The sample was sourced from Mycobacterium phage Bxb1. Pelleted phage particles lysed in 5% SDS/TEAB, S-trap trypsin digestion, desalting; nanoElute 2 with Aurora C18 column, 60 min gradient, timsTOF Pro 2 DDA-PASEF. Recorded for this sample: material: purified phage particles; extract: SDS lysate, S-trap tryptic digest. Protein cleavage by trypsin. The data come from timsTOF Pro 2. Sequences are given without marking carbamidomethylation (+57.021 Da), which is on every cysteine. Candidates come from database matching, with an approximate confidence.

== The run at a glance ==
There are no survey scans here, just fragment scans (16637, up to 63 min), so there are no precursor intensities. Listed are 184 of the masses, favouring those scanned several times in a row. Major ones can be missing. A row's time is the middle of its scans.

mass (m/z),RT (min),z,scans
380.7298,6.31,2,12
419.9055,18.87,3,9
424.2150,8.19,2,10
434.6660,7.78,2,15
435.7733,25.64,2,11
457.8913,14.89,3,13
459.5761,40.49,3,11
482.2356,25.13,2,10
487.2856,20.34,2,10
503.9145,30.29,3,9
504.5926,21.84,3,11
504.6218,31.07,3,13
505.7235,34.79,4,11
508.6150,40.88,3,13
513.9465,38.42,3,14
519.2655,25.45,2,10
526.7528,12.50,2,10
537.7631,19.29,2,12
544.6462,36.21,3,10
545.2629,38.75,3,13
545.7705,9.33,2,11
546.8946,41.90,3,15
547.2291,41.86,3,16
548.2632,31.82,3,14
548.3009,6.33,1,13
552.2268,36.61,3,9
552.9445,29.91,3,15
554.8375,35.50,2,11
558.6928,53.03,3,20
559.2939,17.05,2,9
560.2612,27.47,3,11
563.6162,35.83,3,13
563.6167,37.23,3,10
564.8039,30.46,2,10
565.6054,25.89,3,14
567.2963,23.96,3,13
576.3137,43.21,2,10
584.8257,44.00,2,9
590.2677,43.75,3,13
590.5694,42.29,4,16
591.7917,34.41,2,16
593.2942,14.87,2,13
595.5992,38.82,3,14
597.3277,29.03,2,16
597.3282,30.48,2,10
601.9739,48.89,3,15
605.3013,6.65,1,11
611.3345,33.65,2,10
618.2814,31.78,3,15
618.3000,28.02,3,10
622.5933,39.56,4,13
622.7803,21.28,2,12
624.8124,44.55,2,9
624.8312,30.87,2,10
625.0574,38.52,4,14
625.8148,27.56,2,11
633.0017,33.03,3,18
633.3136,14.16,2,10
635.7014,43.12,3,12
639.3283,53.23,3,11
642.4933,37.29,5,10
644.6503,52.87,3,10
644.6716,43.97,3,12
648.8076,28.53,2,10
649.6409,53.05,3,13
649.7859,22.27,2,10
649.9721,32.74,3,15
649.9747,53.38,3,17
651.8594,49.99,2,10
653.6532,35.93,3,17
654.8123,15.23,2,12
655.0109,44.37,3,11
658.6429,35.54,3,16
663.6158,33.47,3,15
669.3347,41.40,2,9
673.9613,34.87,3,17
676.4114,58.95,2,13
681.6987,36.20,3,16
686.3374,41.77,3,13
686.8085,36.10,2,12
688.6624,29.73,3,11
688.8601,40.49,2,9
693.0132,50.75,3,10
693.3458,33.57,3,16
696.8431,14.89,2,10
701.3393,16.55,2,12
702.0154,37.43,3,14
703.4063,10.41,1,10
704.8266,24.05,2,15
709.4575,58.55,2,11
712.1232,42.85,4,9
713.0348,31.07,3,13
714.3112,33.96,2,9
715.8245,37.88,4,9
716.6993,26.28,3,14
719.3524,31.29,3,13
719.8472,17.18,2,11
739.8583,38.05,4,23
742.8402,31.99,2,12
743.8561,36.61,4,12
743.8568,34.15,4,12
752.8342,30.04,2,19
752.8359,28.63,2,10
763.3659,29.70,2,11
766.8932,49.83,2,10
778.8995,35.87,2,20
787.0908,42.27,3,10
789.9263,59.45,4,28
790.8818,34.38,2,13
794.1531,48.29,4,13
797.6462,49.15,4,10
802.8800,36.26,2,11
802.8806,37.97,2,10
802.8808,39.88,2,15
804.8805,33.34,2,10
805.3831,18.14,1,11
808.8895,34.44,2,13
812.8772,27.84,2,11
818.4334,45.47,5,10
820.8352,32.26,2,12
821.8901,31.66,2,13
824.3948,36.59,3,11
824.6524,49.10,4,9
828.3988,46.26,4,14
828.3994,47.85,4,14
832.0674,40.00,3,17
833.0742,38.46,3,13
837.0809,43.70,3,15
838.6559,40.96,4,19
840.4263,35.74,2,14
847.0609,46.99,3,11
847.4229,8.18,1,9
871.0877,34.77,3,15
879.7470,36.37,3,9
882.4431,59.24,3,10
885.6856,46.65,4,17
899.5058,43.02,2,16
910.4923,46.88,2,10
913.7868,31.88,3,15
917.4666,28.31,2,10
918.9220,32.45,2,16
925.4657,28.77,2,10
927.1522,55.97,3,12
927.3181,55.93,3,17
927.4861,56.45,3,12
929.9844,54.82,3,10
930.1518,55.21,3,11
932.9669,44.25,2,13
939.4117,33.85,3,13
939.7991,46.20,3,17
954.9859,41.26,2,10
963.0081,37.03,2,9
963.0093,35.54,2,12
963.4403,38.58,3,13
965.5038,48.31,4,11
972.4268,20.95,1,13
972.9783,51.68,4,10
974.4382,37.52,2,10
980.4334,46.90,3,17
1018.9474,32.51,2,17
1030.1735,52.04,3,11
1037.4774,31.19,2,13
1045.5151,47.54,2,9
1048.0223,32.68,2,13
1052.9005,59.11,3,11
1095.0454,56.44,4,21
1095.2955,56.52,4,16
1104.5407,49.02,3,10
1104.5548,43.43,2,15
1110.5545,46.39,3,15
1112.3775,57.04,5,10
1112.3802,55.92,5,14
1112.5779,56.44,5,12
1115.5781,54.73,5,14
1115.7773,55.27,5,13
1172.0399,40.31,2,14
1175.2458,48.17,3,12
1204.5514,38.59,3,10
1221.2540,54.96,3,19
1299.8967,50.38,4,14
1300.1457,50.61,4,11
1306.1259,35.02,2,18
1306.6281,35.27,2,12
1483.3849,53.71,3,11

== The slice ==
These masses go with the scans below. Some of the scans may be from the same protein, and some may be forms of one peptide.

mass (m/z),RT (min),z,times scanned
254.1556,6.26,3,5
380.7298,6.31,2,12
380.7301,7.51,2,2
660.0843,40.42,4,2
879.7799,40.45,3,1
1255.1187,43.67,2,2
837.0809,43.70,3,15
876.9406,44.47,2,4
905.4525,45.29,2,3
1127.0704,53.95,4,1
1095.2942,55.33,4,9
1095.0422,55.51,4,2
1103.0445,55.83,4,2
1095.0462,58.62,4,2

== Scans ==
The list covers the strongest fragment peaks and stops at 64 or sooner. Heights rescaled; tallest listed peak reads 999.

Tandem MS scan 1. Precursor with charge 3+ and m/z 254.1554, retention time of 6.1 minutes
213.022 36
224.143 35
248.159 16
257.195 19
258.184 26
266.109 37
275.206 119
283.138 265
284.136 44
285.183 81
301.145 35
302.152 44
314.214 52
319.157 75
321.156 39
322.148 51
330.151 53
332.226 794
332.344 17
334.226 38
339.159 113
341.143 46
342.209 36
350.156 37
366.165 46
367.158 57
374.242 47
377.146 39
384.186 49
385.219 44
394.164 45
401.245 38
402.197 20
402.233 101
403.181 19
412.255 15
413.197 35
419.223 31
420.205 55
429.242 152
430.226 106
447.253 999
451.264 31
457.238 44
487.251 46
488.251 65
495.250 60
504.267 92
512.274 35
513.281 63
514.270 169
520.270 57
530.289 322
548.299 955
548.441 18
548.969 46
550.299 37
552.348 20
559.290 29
Peak labels: y2 at 275.206, y3 at 332.226, y4 at 447.253, y5 at 548.299, y2-18 at 257.195, y2-17 at 258.184, y4-18 at 429.242, y4-17 at 430.226, y5-18 at 530.289, internal TDGK at 402.197
Match: LVTDGKK
Confidence: 99%

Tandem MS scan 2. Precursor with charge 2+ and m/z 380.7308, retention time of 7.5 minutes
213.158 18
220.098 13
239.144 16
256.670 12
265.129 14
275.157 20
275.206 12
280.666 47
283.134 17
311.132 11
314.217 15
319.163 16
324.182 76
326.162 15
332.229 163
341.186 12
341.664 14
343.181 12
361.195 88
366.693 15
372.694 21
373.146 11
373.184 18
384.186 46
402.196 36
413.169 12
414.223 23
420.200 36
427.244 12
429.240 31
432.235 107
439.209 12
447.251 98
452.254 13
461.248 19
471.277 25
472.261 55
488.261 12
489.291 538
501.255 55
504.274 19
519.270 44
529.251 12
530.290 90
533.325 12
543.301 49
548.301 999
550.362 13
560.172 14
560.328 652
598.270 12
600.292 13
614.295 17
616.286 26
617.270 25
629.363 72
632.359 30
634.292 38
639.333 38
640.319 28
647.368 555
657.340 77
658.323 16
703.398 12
The same neutral mass as scan 1, in a different charge state. Shared peaks include that scan's y2, y3, y4 and y5.
Peak labels: y2 at 275.206, y3 at 332.229, y4 at 447.251, y5 at 548.301, y6 at 647.368, y6(2+) at 324.182, b2 at 213.158, b4 at 429.240, y3-18 at 314.217, y5-18 at 530.290, y6-18 at 629.363, internal TDGK at 402.196
Match: LVTDGKK
Confidence: 99%

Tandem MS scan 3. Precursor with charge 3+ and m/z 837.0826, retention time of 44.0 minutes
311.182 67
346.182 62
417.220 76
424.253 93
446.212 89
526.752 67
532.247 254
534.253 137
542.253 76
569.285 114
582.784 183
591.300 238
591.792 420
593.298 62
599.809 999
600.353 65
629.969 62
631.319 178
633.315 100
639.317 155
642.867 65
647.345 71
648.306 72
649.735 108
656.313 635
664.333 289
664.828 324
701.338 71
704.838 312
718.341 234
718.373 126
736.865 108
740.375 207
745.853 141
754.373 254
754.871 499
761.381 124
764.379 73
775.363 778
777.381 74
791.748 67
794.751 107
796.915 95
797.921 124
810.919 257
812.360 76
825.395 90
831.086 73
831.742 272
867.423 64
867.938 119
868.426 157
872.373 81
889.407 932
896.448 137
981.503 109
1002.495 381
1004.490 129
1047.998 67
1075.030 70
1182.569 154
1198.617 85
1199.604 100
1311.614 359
Peak labels: y3 at 346.182, y4 at 417.220, y5 at 532.247, y6 at 631.319, y7 at 718.341, y8 at 775.363, y9 at 889.407, y10 at 1002.495, y12 at 1198.617, y12(2+) at 599.809, y13(2+) at 664.333, y15(2+) at 764.379, b5 at 639.317, b7 at 867.423, b9(2+) at 542.253, b10 at 1182.569, b10(2+) at 591.792, b11 at 1311.614, b11(2+) at 656.313, b12(2+) at 704.838, b13(2+) at 754.373, b14(2+) at 810.919, b15(2+) at 867.938, b16(2+) at 896.448, y9-17 at 872.373, y12-17(2+) at 591.300, b10-18(2+) at 582.784, parent-18(3+) at 831.086, internal PVLN at 424.253
Match: WTHTLLDDTVEPVLNGSVDANGR
Confidence: 99%

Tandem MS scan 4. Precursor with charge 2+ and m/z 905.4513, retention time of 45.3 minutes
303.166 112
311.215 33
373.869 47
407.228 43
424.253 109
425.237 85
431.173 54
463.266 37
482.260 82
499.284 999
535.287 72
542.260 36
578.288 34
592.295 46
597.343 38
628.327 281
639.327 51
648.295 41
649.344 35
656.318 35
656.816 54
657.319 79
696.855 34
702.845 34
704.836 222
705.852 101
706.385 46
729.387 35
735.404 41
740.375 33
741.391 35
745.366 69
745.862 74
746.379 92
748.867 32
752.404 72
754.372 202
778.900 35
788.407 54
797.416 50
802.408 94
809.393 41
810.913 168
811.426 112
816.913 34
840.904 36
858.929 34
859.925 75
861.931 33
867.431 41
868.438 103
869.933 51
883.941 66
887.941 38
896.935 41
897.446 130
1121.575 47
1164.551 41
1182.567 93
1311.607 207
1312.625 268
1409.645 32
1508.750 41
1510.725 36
Compared with scan 3, this peptide measures about 699.34 Da lighter. Shared peaks include scan 3's b7, b9(2+), b10, b11, b11(2+), b12(2+), b13(2+) and b14(2+). Moved by the same mass: that scan's y10 to 303.166 (y3 here), y12 to 499.284 (y5 here).
Peak labels: y3 at 303.166, y5 at 499.284, y6 at 628.327, b5 at 639.327, b6 at 752.404, b7 at 867.431, b9(2+) at 542.260, b10 at 1182.567, b11 at 1311.607, b11(2+) at 656.318, b12(2+) at 704.836, b13(2+) at 754.372, b14(2+) at 810.913, y5-17 at 482.260, y8-17 at 811.426, b10-18 at 1164.551, b13-18(2+) at 745.366, b15-18(2+) at 858.929, parent-17(2+) at 896.935, internal PVLN at 424.253, internal VEPV at 425.237, internal DDTV at 431.173, b11(2+) M+1 at 656.816, b11(2+) M+2 at 657.319, b13-18(2+) M+1 at 745.862
Match: WTHTLLDDTVEPVLNG
Confidence: 99%

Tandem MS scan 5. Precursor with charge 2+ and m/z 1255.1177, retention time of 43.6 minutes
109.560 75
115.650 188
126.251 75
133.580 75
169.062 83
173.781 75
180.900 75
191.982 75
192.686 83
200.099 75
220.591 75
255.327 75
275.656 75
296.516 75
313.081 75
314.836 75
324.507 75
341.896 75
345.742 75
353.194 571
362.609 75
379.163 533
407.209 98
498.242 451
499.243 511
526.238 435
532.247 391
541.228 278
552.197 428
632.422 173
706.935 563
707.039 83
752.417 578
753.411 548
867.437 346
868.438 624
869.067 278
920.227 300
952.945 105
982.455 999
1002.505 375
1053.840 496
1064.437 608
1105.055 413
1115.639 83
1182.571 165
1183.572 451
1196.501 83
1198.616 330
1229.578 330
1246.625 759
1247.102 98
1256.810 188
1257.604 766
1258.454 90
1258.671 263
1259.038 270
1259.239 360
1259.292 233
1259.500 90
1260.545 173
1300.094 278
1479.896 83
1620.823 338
The same neutral mass as scan 3, at another charge and at about the same time. Recurring here: scan 3's b7, b10, y5, y10 and y12.
Peak labels: y5 at 532.247, y10 at 1002.505, y12 at 1198.616, b4 at 526.238, b6 at 752.417, b7 at 867.437, b8 at 982.455, b10 at 1182.571, b14 at 1620.823, a4 at 498.242, parent-17(2+) at 1246.625
Match: WTHTLLDDTVEPVLNGSVDANGR
Confidence: 90%

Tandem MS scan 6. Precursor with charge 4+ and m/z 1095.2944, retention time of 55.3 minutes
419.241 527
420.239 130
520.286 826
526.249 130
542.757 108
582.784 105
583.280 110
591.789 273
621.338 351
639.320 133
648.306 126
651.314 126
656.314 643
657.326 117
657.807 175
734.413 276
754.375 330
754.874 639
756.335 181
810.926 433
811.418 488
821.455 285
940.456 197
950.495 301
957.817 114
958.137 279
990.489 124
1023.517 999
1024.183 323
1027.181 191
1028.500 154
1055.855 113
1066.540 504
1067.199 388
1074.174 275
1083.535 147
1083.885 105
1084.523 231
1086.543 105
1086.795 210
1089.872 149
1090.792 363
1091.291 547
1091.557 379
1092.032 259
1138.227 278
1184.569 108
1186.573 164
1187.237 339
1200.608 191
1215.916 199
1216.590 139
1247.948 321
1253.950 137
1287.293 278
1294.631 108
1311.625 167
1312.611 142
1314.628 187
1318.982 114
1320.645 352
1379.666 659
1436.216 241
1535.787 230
Against scan 3, the neutral mass is about 1868.92 Da heavier. Recurring here: that scan's b5, b10(2+), b11, b11(2+), b13(2+) and b14(2+).
Peak labels: y3 at 419.241, y4 at 520.286, y5 at 621.338, y6 at 734.413, y7 at 821.455, y8 at 950.495, y11(2+) at 651.314, y21(2+) at 1200.608, y25(2+) at 1379.666, y26(2+) at 1436.216, y26(3+) at 957.817, y37(4+) at 1023.517, b4 at 526.249, b5 at 639.320, b10(2+) at 591.789, b11 at 1311.625, b11(2+) at 656.314, b13(2+) at 754.375, b14(2+) at 810.926, b17(2+) at 940.456, b32(3+) at 1186.573, b36(3+) at 1320.645, b10-18(2+) at 582.784, parent-18(4+) at 1090.792
Match: WTHTLLDDTVEPVLN[Deamidated]GSVDANGRPLFVESTYESLTTPFR
Confidence: 85%

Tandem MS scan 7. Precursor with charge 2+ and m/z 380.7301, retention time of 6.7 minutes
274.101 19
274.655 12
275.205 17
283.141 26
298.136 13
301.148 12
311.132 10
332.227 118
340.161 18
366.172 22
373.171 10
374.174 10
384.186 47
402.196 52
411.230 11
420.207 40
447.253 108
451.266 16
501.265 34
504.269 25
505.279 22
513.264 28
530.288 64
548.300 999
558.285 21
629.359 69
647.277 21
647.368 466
Same neutral mass as scan 1, at another charge. Shared peaks include that scan's y2, y3, y4 and y5.
Peak labels: y2 at 275.205, y3 at 332.227, y4 at 447.253, y5 at 548.300, y5(2+) at 274.655, y6 at 647.368, y5-18 at 530.288, y6-18 at 629.359, internal TDG at 274.101, internal DGK at 301.148, internal VTDG at 373.171, internal TDGK at 402.196
Match: LVTDGKK
Confidence: 99%

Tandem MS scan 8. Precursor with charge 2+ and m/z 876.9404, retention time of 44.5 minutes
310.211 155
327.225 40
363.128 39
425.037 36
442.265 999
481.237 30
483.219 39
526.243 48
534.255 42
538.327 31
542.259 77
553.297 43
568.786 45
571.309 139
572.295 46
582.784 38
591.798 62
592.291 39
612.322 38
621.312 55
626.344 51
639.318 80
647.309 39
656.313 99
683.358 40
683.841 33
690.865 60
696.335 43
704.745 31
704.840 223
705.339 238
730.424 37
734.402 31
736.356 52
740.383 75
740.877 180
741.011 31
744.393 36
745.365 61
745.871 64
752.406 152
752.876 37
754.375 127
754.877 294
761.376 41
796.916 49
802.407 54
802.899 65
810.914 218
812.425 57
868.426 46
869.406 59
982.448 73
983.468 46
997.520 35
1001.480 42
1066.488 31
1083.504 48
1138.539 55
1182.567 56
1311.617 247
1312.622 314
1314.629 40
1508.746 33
Relative to scan 4, this peptide measures about 57.02 Da lighter. Recurring here: that scan's b6, b9(2+), b10, b11, b11(2+), b12(2+), b13(2+) and b14(2+). Shifted by that mass: scan 4's y5 to 442.265 (y4 here), y6 to 571.309 (y5 here).
Peak labels: y4 at 442.265, y5 at 571.309, y9 at 1001.480, b4 at 526.243, b5 at 639.318, b6 at 752.406, b8 at 982.448, b9 at 1083.504, b9(2+) at 542.259, b10 at 1182.567, b10(2+) at 591.798, b11 at 1311.617, b11(2+) at 656.313, b12(2+) at 704.840, b13(2+) at 754.375, b14(2+) at 810.914, y5-18 at 553.297, y9-18 at 983.468, b5-18 at 621.312, b6-18 at 734.402, b10-18(2+) at 582.784, b11-18(2+) at 647.309, b13-18(2+) at 745.365, parent-17(2+) at 868.426, internal PVL at 310.211, b12(2+) M+1 at 705.339, b13-18(2+) M+1 at 745.871, b11 M+1 at 1312.622
Match: WTHTLLDDTVEPVLN
Confidence: 99%

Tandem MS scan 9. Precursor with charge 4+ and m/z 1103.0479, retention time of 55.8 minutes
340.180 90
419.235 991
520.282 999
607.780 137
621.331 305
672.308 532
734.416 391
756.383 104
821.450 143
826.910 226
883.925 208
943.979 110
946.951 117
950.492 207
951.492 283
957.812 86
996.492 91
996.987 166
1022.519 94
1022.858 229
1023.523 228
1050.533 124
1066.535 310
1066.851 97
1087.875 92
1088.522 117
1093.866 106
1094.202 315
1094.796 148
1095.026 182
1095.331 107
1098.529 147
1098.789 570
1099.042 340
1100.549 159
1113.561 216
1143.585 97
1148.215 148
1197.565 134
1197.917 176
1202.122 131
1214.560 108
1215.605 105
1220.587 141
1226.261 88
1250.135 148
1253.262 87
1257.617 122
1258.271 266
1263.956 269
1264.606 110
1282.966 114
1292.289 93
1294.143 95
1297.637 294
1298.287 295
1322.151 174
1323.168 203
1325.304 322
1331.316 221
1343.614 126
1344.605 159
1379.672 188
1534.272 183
Peak labels: y3 at 419.235, y4 at 520.282, y5 at 621.331, y6 at 734.416, y7 at 821.450, y8 at 950.492, y9 at 1113.561, y16(2+) at 943.979, y18(2+) at 1050.533, y22(2+) at 1250.135, y24(2+) at 1322.151, y28(3+) at 1022.858, b10 at 1214.560, b10(2+) at 607.780, b11 at 1343.614, b11(2+) at 672.308, b14(2+) at 826.910, b15(2+) at 883.925, b20(2+) at 1098.529, y10-17 at 1197.565, y13-18(2+) at 756.383, y19-17(2+) at 1099.042, b17-18(2+) at 946.951, b18-18(2+) at 996.492, b18-17(2+) at 996.987, parent-17(4+) at 1098.789
Match: W[Dioxidation]THTLLDDTVEPVLNGSVDANGRPLFVESTYESLTTPFR
Confidence: 35%

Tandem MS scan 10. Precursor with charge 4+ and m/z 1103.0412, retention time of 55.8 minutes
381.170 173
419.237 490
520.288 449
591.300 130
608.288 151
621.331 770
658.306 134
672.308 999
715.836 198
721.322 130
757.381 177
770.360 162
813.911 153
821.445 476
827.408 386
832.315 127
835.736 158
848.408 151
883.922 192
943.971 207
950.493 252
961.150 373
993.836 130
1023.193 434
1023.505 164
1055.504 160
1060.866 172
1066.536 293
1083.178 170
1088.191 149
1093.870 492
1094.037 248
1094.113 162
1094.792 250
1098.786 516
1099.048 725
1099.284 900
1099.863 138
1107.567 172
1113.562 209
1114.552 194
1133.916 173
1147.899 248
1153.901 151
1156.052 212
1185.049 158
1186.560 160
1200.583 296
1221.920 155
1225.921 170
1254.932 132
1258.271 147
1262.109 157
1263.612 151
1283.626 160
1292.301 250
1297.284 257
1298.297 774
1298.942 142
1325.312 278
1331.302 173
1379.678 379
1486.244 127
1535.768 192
Peak labels: y3 at 419.237, y4 at 520.288, y5 at 621.331, y7 at 821.445, y8 at 950.493, y9 at 1113.562, y12(2+) at 715.836, y16(2+) at 943.971, y19(2+) at 1107.567, y21(2+) at 1200.583, b11(2+) at 672.308, b13(2+) at 770.360, b15(2+) at 883.922, b23(2+) at 1262.109, b27(3+) at 993.836, b31(3+) at 1153.901, b33(3+) at 1225.921, b34(3+) at 1263.612, b35(3+) at 1297.284, y11-18 at 1283.626, y19-17(2+) at 1099.048, parent-17(4+) at 1098.786
Match: W[Dioxidation]THTLLDDTVEPVLNGSVDANGRPLFVESTYESLTTPFR
Confidence: 35%

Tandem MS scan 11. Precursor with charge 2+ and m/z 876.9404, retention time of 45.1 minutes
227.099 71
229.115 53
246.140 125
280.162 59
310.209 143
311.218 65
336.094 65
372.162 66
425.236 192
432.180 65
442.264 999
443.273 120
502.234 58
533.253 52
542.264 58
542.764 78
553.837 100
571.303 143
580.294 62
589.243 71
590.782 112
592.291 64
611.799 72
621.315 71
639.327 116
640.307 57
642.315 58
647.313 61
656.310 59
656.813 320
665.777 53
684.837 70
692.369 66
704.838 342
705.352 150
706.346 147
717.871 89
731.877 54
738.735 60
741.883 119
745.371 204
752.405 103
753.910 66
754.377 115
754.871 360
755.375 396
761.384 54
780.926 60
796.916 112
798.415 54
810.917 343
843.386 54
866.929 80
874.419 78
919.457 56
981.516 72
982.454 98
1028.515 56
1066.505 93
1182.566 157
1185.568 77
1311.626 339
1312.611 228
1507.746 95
The same precursor as scan 8. Recurring here: scan 8's b10, b11, b11(2+), b12(2+), b13(2+), b14(2+), y4 and y5.
Peak labels: y2 at 246.140, y4 at 442.264, y5 at 571.303, b5 at 639.327, b6 at 752.405, b8 at 982.454, b9(2+) at 542.264, b10 at 1182.566, b11 at 1311.626, b11(2+) at 656.310, b12(2+) at 704.838, b13 at 1507.746, b13(2+) at 754.377, b14(2+) at 810.917, y2-17 at 229.115, y4-17 at 425.236, b5-18 at 621.315, b9-18(2+) at 533.253, b11-18(2+) at 647.313, b13-18(2+) at 745.371, internal PVL at 310.209, b9(2+) M+1 at 542.764
Match: WTHTLLDDTVEPVLN
Confidence: 99%

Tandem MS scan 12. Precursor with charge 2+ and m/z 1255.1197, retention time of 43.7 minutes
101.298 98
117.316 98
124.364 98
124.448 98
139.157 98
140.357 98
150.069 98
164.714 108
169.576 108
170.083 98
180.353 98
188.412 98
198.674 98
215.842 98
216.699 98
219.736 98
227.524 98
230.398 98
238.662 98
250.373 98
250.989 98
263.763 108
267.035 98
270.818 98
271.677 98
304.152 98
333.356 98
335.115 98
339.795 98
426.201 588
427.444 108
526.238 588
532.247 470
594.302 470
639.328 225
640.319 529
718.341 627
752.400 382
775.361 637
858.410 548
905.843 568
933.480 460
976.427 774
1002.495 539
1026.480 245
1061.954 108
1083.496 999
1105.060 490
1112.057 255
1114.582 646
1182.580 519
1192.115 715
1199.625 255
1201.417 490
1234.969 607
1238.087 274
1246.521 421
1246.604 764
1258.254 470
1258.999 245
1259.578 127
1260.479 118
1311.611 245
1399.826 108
Same neutral mass as scan 3, in a different charge state and at about the same time. The peaks in common include scan 3's b5, b10, b11, y5, y7, y8 and y10.
Peak labels: y5 at 532.247, y7 at 718.341, y8 at 775.361, y10 at 1002.495, b4 at 526.238, b5 at 639.328, b6 at 752.400, b9 at 1083.496, b10 at 1182.580, b11 at 1311.611, parent-17(2+) at 1246.604
Match: WTHTLLDDTVEPVLNGSVDANGR
Confidence: 90%

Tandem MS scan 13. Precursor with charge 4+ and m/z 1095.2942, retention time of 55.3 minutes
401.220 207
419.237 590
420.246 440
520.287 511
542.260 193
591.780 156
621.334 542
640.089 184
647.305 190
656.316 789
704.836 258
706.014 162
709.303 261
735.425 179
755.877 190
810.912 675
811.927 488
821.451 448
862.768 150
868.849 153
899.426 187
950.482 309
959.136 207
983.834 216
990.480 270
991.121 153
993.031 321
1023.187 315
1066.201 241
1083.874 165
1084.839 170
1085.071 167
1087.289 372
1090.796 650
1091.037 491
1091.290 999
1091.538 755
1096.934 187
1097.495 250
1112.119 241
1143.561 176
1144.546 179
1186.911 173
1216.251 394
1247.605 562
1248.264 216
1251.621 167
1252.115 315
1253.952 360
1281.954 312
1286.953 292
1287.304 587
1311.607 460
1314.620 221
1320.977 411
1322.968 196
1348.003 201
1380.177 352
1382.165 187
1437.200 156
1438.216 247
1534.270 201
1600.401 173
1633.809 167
Peak labels: y3 at 419.237, y4 at 520.287, y5 at 621.334, y7 at 821.451, y8 at 950.482, y20(2+) at 1143.561, y28(2+) at 1534.270, y28(3+) at 1023.187, y29(3+) at 1066.201, b9(2+) at 542.260, b11 at 1311.607, b11(2+) at 656.316, b12(2+) at 704.836, b14(2+) at 810.912, b35(3+) at 1286.953, b11-18(2+) at 647.305, parent-18(4+) at 1090.796, parent-17(4+) at 1091.037, parent-17(4+) M+1 at 1091.290, parent-17(4+) M+2 at 1091.538
Match: WTHTLLDDTVEPVLNGSVDAN[Deamidated]GRPLFVESTYESLTTPFR
Confidence: 45%
Not ruled out: WTHTLLDDTVEPVLN[Deamidated]GSVDANGRPLFVESTYESLTTPFR, probability 20%; WTHTLLDDTVEPVLNGSVDANGRPLFVESTYESLTTPFR at M+1, probability 5%

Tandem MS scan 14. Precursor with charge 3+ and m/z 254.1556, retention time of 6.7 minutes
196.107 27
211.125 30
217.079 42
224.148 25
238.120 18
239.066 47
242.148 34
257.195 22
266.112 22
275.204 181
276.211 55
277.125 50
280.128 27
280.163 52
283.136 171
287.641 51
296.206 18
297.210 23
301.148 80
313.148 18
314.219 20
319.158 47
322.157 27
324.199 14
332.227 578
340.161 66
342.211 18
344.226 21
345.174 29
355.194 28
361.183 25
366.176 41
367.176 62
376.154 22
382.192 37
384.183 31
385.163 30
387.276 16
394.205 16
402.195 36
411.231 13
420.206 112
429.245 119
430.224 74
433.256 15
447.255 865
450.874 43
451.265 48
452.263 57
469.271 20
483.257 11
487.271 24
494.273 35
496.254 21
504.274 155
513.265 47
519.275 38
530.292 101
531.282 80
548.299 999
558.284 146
The same precursor as scan 1. The peaks in common include that scan's y2, y3, y4 and y5.
Peak labels: y2 at 275.204, y3 at 332.227, y4 at 447.255, y5 at 548.299, y2-18 at 257.195, y3-18 at 314.219, y4-18 at 429.245, y4-17 at 430.224, y5-18 at 530.292, y5-17 at 531.282, b4-18 at 411.231, internal DGK at 301.148, internal TDGK at 402.195
Match: LVTDGKK
Confidence: 98%

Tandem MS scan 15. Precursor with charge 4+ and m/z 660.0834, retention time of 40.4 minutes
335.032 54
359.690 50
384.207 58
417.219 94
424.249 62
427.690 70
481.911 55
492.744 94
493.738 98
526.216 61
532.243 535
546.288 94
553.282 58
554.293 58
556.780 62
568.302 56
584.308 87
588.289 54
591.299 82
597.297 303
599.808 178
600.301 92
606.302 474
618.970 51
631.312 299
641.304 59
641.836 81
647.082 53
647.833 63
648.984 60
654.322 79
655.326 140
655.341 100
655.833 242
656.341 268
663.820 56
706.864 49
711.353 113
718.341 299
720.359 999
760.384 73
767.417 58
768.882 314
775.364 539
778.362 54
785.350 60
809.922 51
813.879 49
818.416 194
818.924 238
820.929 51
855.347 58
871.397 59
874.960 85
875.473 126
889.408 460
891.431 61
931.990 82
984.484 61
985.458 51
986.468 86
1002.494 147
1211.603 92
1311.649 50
Against scan 3, the neutral mass is about 128.08 Da heavier. Shared peaks include scan 3's y4, y5, y6, y7, y8, y9, y10 and y12(2+). Shifted by that mass, divided by the ion's charge: that scan's b9(2+) to 606.302 (b10(2+) here), b10(2+) to 655.833 (b11(2+) here), b11(2+) to 720.359 (b12(2+) here), b12(2+) to 768.882 (b13(2+) here), b13(2+) to 818.416 (b14(2+) here).
Peak labels: y4 at 417.219, y5 at 532.243, y6 at 631.312, y7 at 718.341, y8 at 775.364, y9 at 889.408, y10 at 1002.494, y12(2+) at 599.808, b4 at 553.282, b5 at 654.322, b6 at 767.417, b6(2+) at 384.207, b10 at 1211.603, b10(2+) at 606.302, b11(2+) at 655.833, b12(2+) at 720.359, b13(2+) at 768.882, b14(2+) at 818.416, b15(2+) at 874.960, b16(2+) at 931.990, y9-18 at 871.397, y10-18 at 984.484, y10-17 at 985.458, y10-18(2+) at 492.744, y12-17(2+) at 591.299, y13-18(2+) at 655.326, b10-18(2+) at 597.297, b12-18(2+) at 711.353, internal PVLN at 424.249, internal PVLNGS at 568.302, b14(2+) M+1 at 818.924
Match: KWTHTLLDDTVEPVLNGSVDANGR
Confidence: 99%

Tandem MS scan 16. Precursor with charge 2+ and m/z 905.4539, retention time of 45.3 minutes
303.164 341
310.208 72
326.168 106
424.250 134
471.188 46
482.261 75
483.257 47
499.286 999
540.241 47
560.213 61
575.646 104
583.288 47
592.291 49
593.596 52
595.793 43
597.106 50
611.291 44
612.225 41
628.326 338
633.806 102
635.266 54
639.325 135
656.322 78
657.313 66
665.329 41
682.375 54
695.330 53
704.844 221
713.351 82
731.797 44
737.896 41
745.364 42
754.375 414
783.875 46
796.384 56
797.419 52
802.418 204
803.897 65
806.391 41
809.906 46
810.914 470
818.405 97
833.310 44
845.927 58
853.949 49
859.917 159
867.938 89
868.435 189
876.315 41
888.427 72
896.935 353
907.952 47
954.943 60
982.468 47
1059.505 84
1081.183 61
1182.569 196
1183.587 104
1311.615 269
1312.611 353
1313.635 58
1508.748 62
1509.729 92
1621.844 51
Same precursor as scan 4 and at about the same time. The peaks in common include that scan's b11, b11(2+), b12(2+), b13(2+), b14(2+), y3, y5 and y6.
Peak labels: y3 at 303.164, y5 at 499.286, y6 at 628.326, b5 at 639.325, b8 at 982.468, b10 at 1182.569, b11 at 1311.615, b11(2+) at 656.322, b12(2+) at 704.844, b13(2+) at 754.375, b14(2+) at 810.914, b15(2+) at 867.938, y5-17 at 482.261, y15-17(2+) at 803.897, b13-18(2+) at 745.364, parent-17(2+) at 896.935, internal VEP at 326.168, b11 M+1 at 1312.611
Match: WTHTLLDDTVEPVLNG
Confidence: 99%

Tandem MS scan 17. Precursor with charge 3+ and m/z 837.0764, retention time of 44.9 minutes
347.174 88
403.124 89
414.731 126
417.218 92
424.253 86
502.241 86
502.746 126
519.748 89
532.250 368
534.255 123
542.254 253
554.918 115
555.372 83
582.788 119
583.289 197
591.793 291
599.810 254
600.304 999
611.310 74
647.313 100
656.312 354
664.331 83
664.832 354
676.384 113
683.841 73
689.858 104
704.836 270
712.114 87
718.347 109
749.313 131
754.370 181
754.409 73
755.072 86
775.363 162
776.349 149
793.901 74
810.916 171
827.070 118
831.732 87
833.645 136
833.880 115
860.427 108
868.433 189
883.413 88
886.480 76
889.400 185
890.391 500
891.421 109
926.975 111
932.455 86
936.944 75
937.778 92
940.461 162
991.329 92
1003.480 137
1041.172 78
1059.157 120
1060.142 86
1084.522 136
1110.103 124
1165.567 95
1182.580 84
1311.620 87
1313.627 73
Same neutral mass as scan 12, at another charge. Recurring here: scan 12's b10, b11, y5, y7 and y8.
Peak labels: y4 at 417.218, y5 at 532.250, y7 at 718.347, y8 at 775.363, y9 at 889.400, y12(2+) at 599.810, y13(2+) at 664.331, b9(2+) at 542.254, b10 at 1182.580, b10(2+) at 591.793, b11 at 1311.620, b11(2+) at 656.312, b12(2+) at 704.836, b13(2+) at 754.370, b14(2+) at 810.916, y11-17 at 1084.522, b10-18(2+) at 582.788, b11-18(2+) at 647.313, internal PVLN at 424.253
Match: WTHTLLDDTVEPVLNGSVDANGR
Confidence: 90%

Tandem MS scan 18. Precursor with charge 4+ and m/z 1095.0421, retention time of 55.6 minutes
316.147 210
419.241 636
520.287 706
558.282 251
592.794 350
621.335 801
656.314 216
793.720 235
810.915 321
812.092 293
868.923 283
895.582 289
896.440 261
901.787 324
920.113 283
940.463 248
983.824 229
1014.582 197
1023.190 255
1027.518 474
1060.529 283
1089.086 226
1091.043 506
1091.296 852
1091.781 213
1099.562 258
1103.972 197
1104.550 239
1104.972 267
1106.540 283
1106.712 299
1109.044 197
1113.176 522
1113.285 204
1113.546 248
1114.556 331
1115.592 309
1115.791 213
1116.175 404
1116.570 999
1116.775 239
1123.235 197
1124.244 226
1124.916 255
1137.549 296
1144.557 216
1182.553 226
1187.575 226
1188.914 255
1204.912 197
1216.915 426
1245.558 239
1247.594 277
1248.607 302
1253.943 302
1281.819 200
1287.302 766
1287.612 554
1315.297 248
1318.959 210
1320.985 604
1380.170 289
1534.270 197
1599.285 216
Compared with scan 6, this peptide measures about 1.01 Da lighter. Recurring here: that scan's b11(2+), b14(2+), y3, y4 and y5.
Peak labels: y3 at 419.241, y4 at 520.287, y5 at 621.335, y9 at 1113.546, b11(2+) at 656.314, b14(2+) at 810.915, b16(2+) at 896.440, y9 M+1 at 1114.556
Match: WTHTLLDDTVEPVLNGSVDANGRPLFVESTYESLTTPFR
Confidence: 60%

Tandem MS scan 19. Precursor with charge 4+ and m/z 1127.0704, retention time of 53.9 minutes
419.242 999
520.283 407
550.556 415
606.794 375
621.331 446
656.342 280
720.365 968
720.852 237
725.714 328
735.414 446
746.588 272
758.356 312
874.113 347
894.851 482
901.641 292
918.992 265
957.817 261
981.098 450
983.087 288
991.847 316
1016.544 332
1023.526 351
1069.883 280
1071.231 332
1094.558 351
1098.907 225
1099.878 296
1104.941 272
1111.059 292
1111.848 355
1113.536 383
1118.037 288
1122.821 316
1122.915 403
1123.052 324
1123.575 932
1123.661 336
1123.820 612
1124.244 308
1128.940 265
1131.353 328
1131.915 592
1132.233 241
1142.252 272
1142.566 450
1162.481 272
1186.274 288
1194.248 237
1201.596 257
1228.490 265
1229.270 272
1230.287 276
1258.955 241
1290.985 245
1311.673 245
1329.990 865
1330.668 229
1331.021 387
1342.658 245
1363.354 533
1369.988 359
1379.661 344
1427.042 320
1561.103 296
Against scan 6, this peptide measures about 127.10 Da heavier. The peaks in common include that scan's y3, y4 and y5.
Peak labels: y3 at 419.242, y4 at 520.283, y5 at 621.331, y9 at 1113.536, y30(3+) at 1098.907, b12(2+) at 720.365, b20(2+) at 1111.059, parent-17(4+) at 1122.821
Match: KWTHTLLDDTVEPVLNGSVDANGRPLFVESTYESLTTPFR
Confidence: 60%

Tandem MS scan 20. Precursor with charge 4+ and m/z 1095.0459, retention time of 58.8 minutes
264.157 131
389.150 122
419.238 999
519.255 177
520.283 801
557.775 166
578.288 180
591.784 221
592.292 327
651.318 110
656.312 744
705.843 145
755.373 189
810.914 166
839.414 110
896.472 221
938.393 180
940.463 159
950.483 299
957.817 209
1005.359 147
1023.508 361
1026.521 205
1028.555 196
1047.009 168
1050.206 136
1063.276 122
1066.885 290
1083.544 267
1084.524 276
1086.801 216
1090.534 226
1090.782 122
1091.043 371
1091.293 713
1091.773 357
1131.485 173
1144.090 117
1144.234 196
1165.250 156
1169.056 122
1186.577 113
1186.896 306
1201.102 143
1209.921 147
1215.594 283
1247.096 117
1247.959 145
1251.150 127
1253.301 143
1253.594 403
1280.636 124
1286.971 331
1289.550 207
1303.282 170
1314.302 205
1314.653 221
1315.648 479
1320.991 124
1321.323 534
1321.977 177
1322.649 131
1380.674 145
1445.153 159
Relative to scan 6, this peptide measures about 0.99 Da lighter. Recurring here: that scan's b10(2+), b11(2+), b14(2+), y3, y4, y8 and y11(2+).
Peak labels: y3 at 419.238, y4 at 520.283, y8 at 950.483, y11(2+) at 651.318, b10(2+) at 591.784, b11(2+) at 656.312, b14(2+) at 810.914, b19(2+) at 1047.009, parent-18(4+) at 1090.534, parent-17(4+) at 1090.782
Match: WTHTLLDDTVEPVLNGSVDANGRPLFVESTYESLTTPFR
Confidence: 60%

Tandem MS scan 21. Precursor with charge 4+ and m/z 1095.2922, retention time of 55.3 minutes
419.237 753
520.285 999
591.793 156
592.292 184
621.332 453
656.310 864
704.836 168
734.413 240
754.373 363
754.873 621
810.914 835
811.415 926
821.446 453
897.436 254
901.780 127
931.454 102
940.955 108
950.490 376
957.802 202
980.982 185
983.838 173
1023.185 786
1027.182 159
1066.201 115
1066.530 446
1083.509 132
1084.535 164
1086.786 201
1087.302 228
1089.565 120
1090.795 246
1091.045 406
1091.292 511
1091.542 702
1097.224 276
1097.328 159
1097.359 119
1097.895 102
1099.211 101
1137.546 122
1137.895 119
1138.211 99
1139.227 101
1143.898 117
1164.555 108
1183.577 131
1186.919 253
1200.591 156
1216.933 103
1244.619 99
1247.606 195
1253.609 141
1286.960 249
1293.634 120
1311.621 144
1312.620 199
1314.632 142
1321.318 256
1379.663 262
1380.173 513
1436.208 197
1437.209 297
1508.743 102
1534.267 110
The same precursor as scan 6 and at about the same time. Recurring here: scan 6's y5, y6, y7, y8, y21(2+), y25(2+), y26(2+) and y26(3+).
Peak labels: y3 at 419.237, y4 at 520.285, y5 at 621.332, y6 at 734.413, y7 at 821.446, y8 at 950.490, y21(2+) at 1200.591, y23(2+) at 1293.634, y25(2+) at 1379.663, y26(2+) at 1436.208, y26(3+) at 957.802, y28(2+) at 1534.267, y28(3+) at 1023.185, y29(3+) at 1066.201, y30(3+) at 1099.211, b9 at 1083.509, b10(2+) at 591.793, b11 at 1311.621, b11(2+) at 656.310, b12(2+) at 704.836, b13(2+) at 754.373, b14(2+) at 810.914, b35(3+) at 1286.960, b10-18 at 1164.555, b17-18(2+) at 931.454, b18-18(2+) at 980.982, parent-18(4+) at 1090.795, parent-17(4+) at 1091.045, b10(2+) M+1 at 592.292, b13(2+) M+1 at 754.873, b14(2+) M+1 at 811.415, parent-17(4+) M+1 at 1091.292, parent-17(4+) M+2 at 1091.542, b11 M+1 at 1312.620, y25(2+) M+1 at 1380.173
Match: WTHTLLDDTVEPVLN[Deamidated]GSVDANGRPLFVESTYESLTTPFR
Confidence: 85%

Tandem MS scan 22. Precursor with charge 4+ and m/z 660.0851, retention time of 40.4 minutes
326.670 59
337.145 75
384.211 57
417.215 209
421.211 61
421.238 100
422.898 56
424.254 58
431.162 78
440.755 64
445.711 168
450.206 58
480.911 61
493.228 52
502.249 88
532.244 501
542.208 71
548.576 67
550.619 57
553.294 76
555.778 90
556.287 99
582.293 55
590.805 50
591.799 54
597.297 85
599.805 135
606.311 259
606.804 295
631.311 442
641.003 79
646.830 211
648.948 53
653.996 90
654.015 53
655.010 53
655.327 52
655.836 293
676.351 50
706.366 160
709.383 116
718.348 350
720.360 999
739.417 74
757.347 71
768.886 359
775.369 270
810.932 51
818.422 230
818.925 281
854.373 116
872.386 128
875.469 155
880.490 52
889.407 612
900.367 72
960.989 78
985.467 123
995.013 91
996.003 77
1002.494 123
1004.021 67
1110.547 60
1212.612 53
The same precursor as scan 15 and at about the same time. Recurring here: that scan's y4, y5, y6, y7, y8, y9, y10 and y12(2+).
Peak labels: y4 at 417.215, y5 at 532.244, y6 at 631.311, y7 at 718.348, y8 at 775.369, y9 at 889.407, y10 at 1002.494, y12(2+) at 599.805, b4 at 553.294, b6(2+) at 384.211, b7 at 880.490, b7(2+) at 440.755, b9 at 1110.547, b9(2+) at 555.778, b10(2+) at 606.311, b11(2+) at 655.836, b12(2+) at 720.360, b13(2+) at 768.886, b14(2+) at 818.422, b18(2+) at 1004.021, y8-18 at 757.347, y9-17 at 872.386, y10-17 at 985.467, y12-18(2+) at 590.805, y13-18(2+) at 655.327, b10-18(2+) at 597.297, b11-18(2+) at 646.830, b18-18(2+) at 995.013, internal PVLN at 424.254, b14(2+) M+1 at 818.925
Match: KWTHTLLDDTVEPVLNGSVDANGR
Confidence: 99%

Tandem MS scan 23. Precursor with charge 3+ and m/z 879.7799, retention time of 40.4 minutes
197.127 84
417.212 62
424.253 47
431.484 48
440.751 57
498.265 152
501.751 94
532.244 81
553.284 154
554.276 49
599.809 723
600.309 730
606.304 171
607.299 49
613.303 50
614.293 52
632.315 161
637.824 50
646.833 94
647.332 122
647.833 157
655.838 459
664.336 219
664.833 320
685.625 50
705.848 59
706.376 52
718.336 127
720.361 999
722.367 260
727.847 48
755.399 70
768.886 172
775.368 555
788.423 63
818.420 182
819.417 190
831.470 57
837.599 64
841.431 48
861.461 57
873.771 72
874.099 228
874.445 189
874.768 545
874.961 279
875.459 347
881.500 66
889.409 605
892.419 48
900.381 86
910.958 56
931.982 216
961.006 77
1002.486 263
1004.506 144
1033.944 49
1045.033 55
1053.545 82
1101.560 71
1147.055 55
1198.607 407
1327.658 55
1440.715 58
Same neutral mass as scan 22, at another charge and at about the same time. Recurring here: scan 22's b13(2+), b14(2+), y5, y7, y8, y9, y10 and y12(2+).
Peak labels: y5 at 532.244, y7 at 718.336, y8 at 775.368, y9 at 889.409, y10 at 1002.486, y10(2+) at 501.751, y11 at 1101.560, y12 at 1198.607, y12(2+) at 599.809, y13 at 1327.658, y13(2+) at 664.336, b4 at 553.284, b7(2+) at 440.751, b8(2+) at 498.265, b10(2+) at 606.304, b11(2+) at 655.838, b12(2+) at 720.361, b13(2+) at 768.886, b14(2+) at 818.420, b15(2+) at 874.961, b16(2+) at 931.982, b19(2+) at 1053.545, y6-18 at 613.303, y6-17 at 614.293, b11-18(2+) at 646.833, b11-17(2+) at 647.332, b19-17(2+) at 1045.033, parent-18(3+) at 873.771, parent-17(3+) at 874.099, internal PV at 197.127, internal PVLN at 424.253, y12(2+) M+1 at 600.309, b11-17(2+) M+1 at 647.833, y13(2+) M+1 at 664.833, b15(2+) M+1 at 875.459
Match: KWTHTLLDDTVEPVLNGSVDANGR
Confidence: 99%

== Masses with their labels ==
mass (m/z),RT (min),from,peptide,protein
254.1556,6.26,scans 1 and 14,LVTDGKK,Major capsid protein (Q9B0A7)
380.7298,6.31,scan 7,LVTDGKK,Major capsid protein (Q9B0A7)
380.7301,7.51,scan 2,LVTDGKK,Major capsid protein (Q9B0A7)
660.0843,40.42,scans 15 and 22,KWTHTLLDDTVEPVLNGSVDANGR,Major capsid protein (Q9B0A7)
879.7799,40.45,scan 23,KWTHTLLDDTVEPVLNGSVDANGR,Major capsid protein (Q9B0A7)
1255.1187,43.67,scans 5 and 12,WTHTLLDDTVEPVLNGSVDANGR,Major capsid protein (Q9B0A7)
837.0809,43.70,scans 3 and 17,WTHTLLDDTVEPVLNGSVDANGR,Major capsid protein (Q9B0A7)
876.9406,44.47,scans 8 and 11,WTHTLLDDTVEPVLN,Major capsid protein (Q9B0A7)
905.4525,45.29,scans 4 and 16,WTHTLLDDTVEPVLNG,Major capsid protein (Q9B0A7)
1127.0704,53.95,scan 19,KWTHTLLDDTVEPVLNGSVDANGRPLFVESTYESLTTPFR (uncertain),"Major capsid protein (Q9B0A7), if the peptide is right"
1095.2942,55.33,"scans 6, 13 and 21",WTHTLLDDTVEPVLN[Deamidated]GSVDANGRPLFVESTYESLTTPFR,Major capsid protein (Q9B0A7)
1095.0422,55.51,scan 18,WTHTLLDDTVEPVLNGSVDANGRPLFVESTYESLTTPFR (uncertain),"Major capsid protein (Q9B0A7), if the peptide is right"
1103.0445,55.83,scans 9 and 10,W[Dioxidation]THTLLDDTVEPVLNGSVDANGRPLFVESTYESLTTPFR (only a guess),"Major capsid protein (Q9B0A7), if the peptide is right"
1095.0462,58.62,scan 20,WTHTLLDDTVEPVLNGSVDANGRPLFVESTYESLTTPFR (uncertain),"Major capsid protein (Q9B0A7), if the peptide is right"

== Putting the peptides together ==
- Scans 1, 2, 3, 4, 5, 6, 7, 8, 11, 12, 14, 15, 16, 17, 21, 22 and 23: 6 peptides of Major capsid protein (14, Q9B0A7). These scans cover residues 168-213 of its 397 residues. Scans 9, 10, 13, 18, 19 and 20 may belong here too.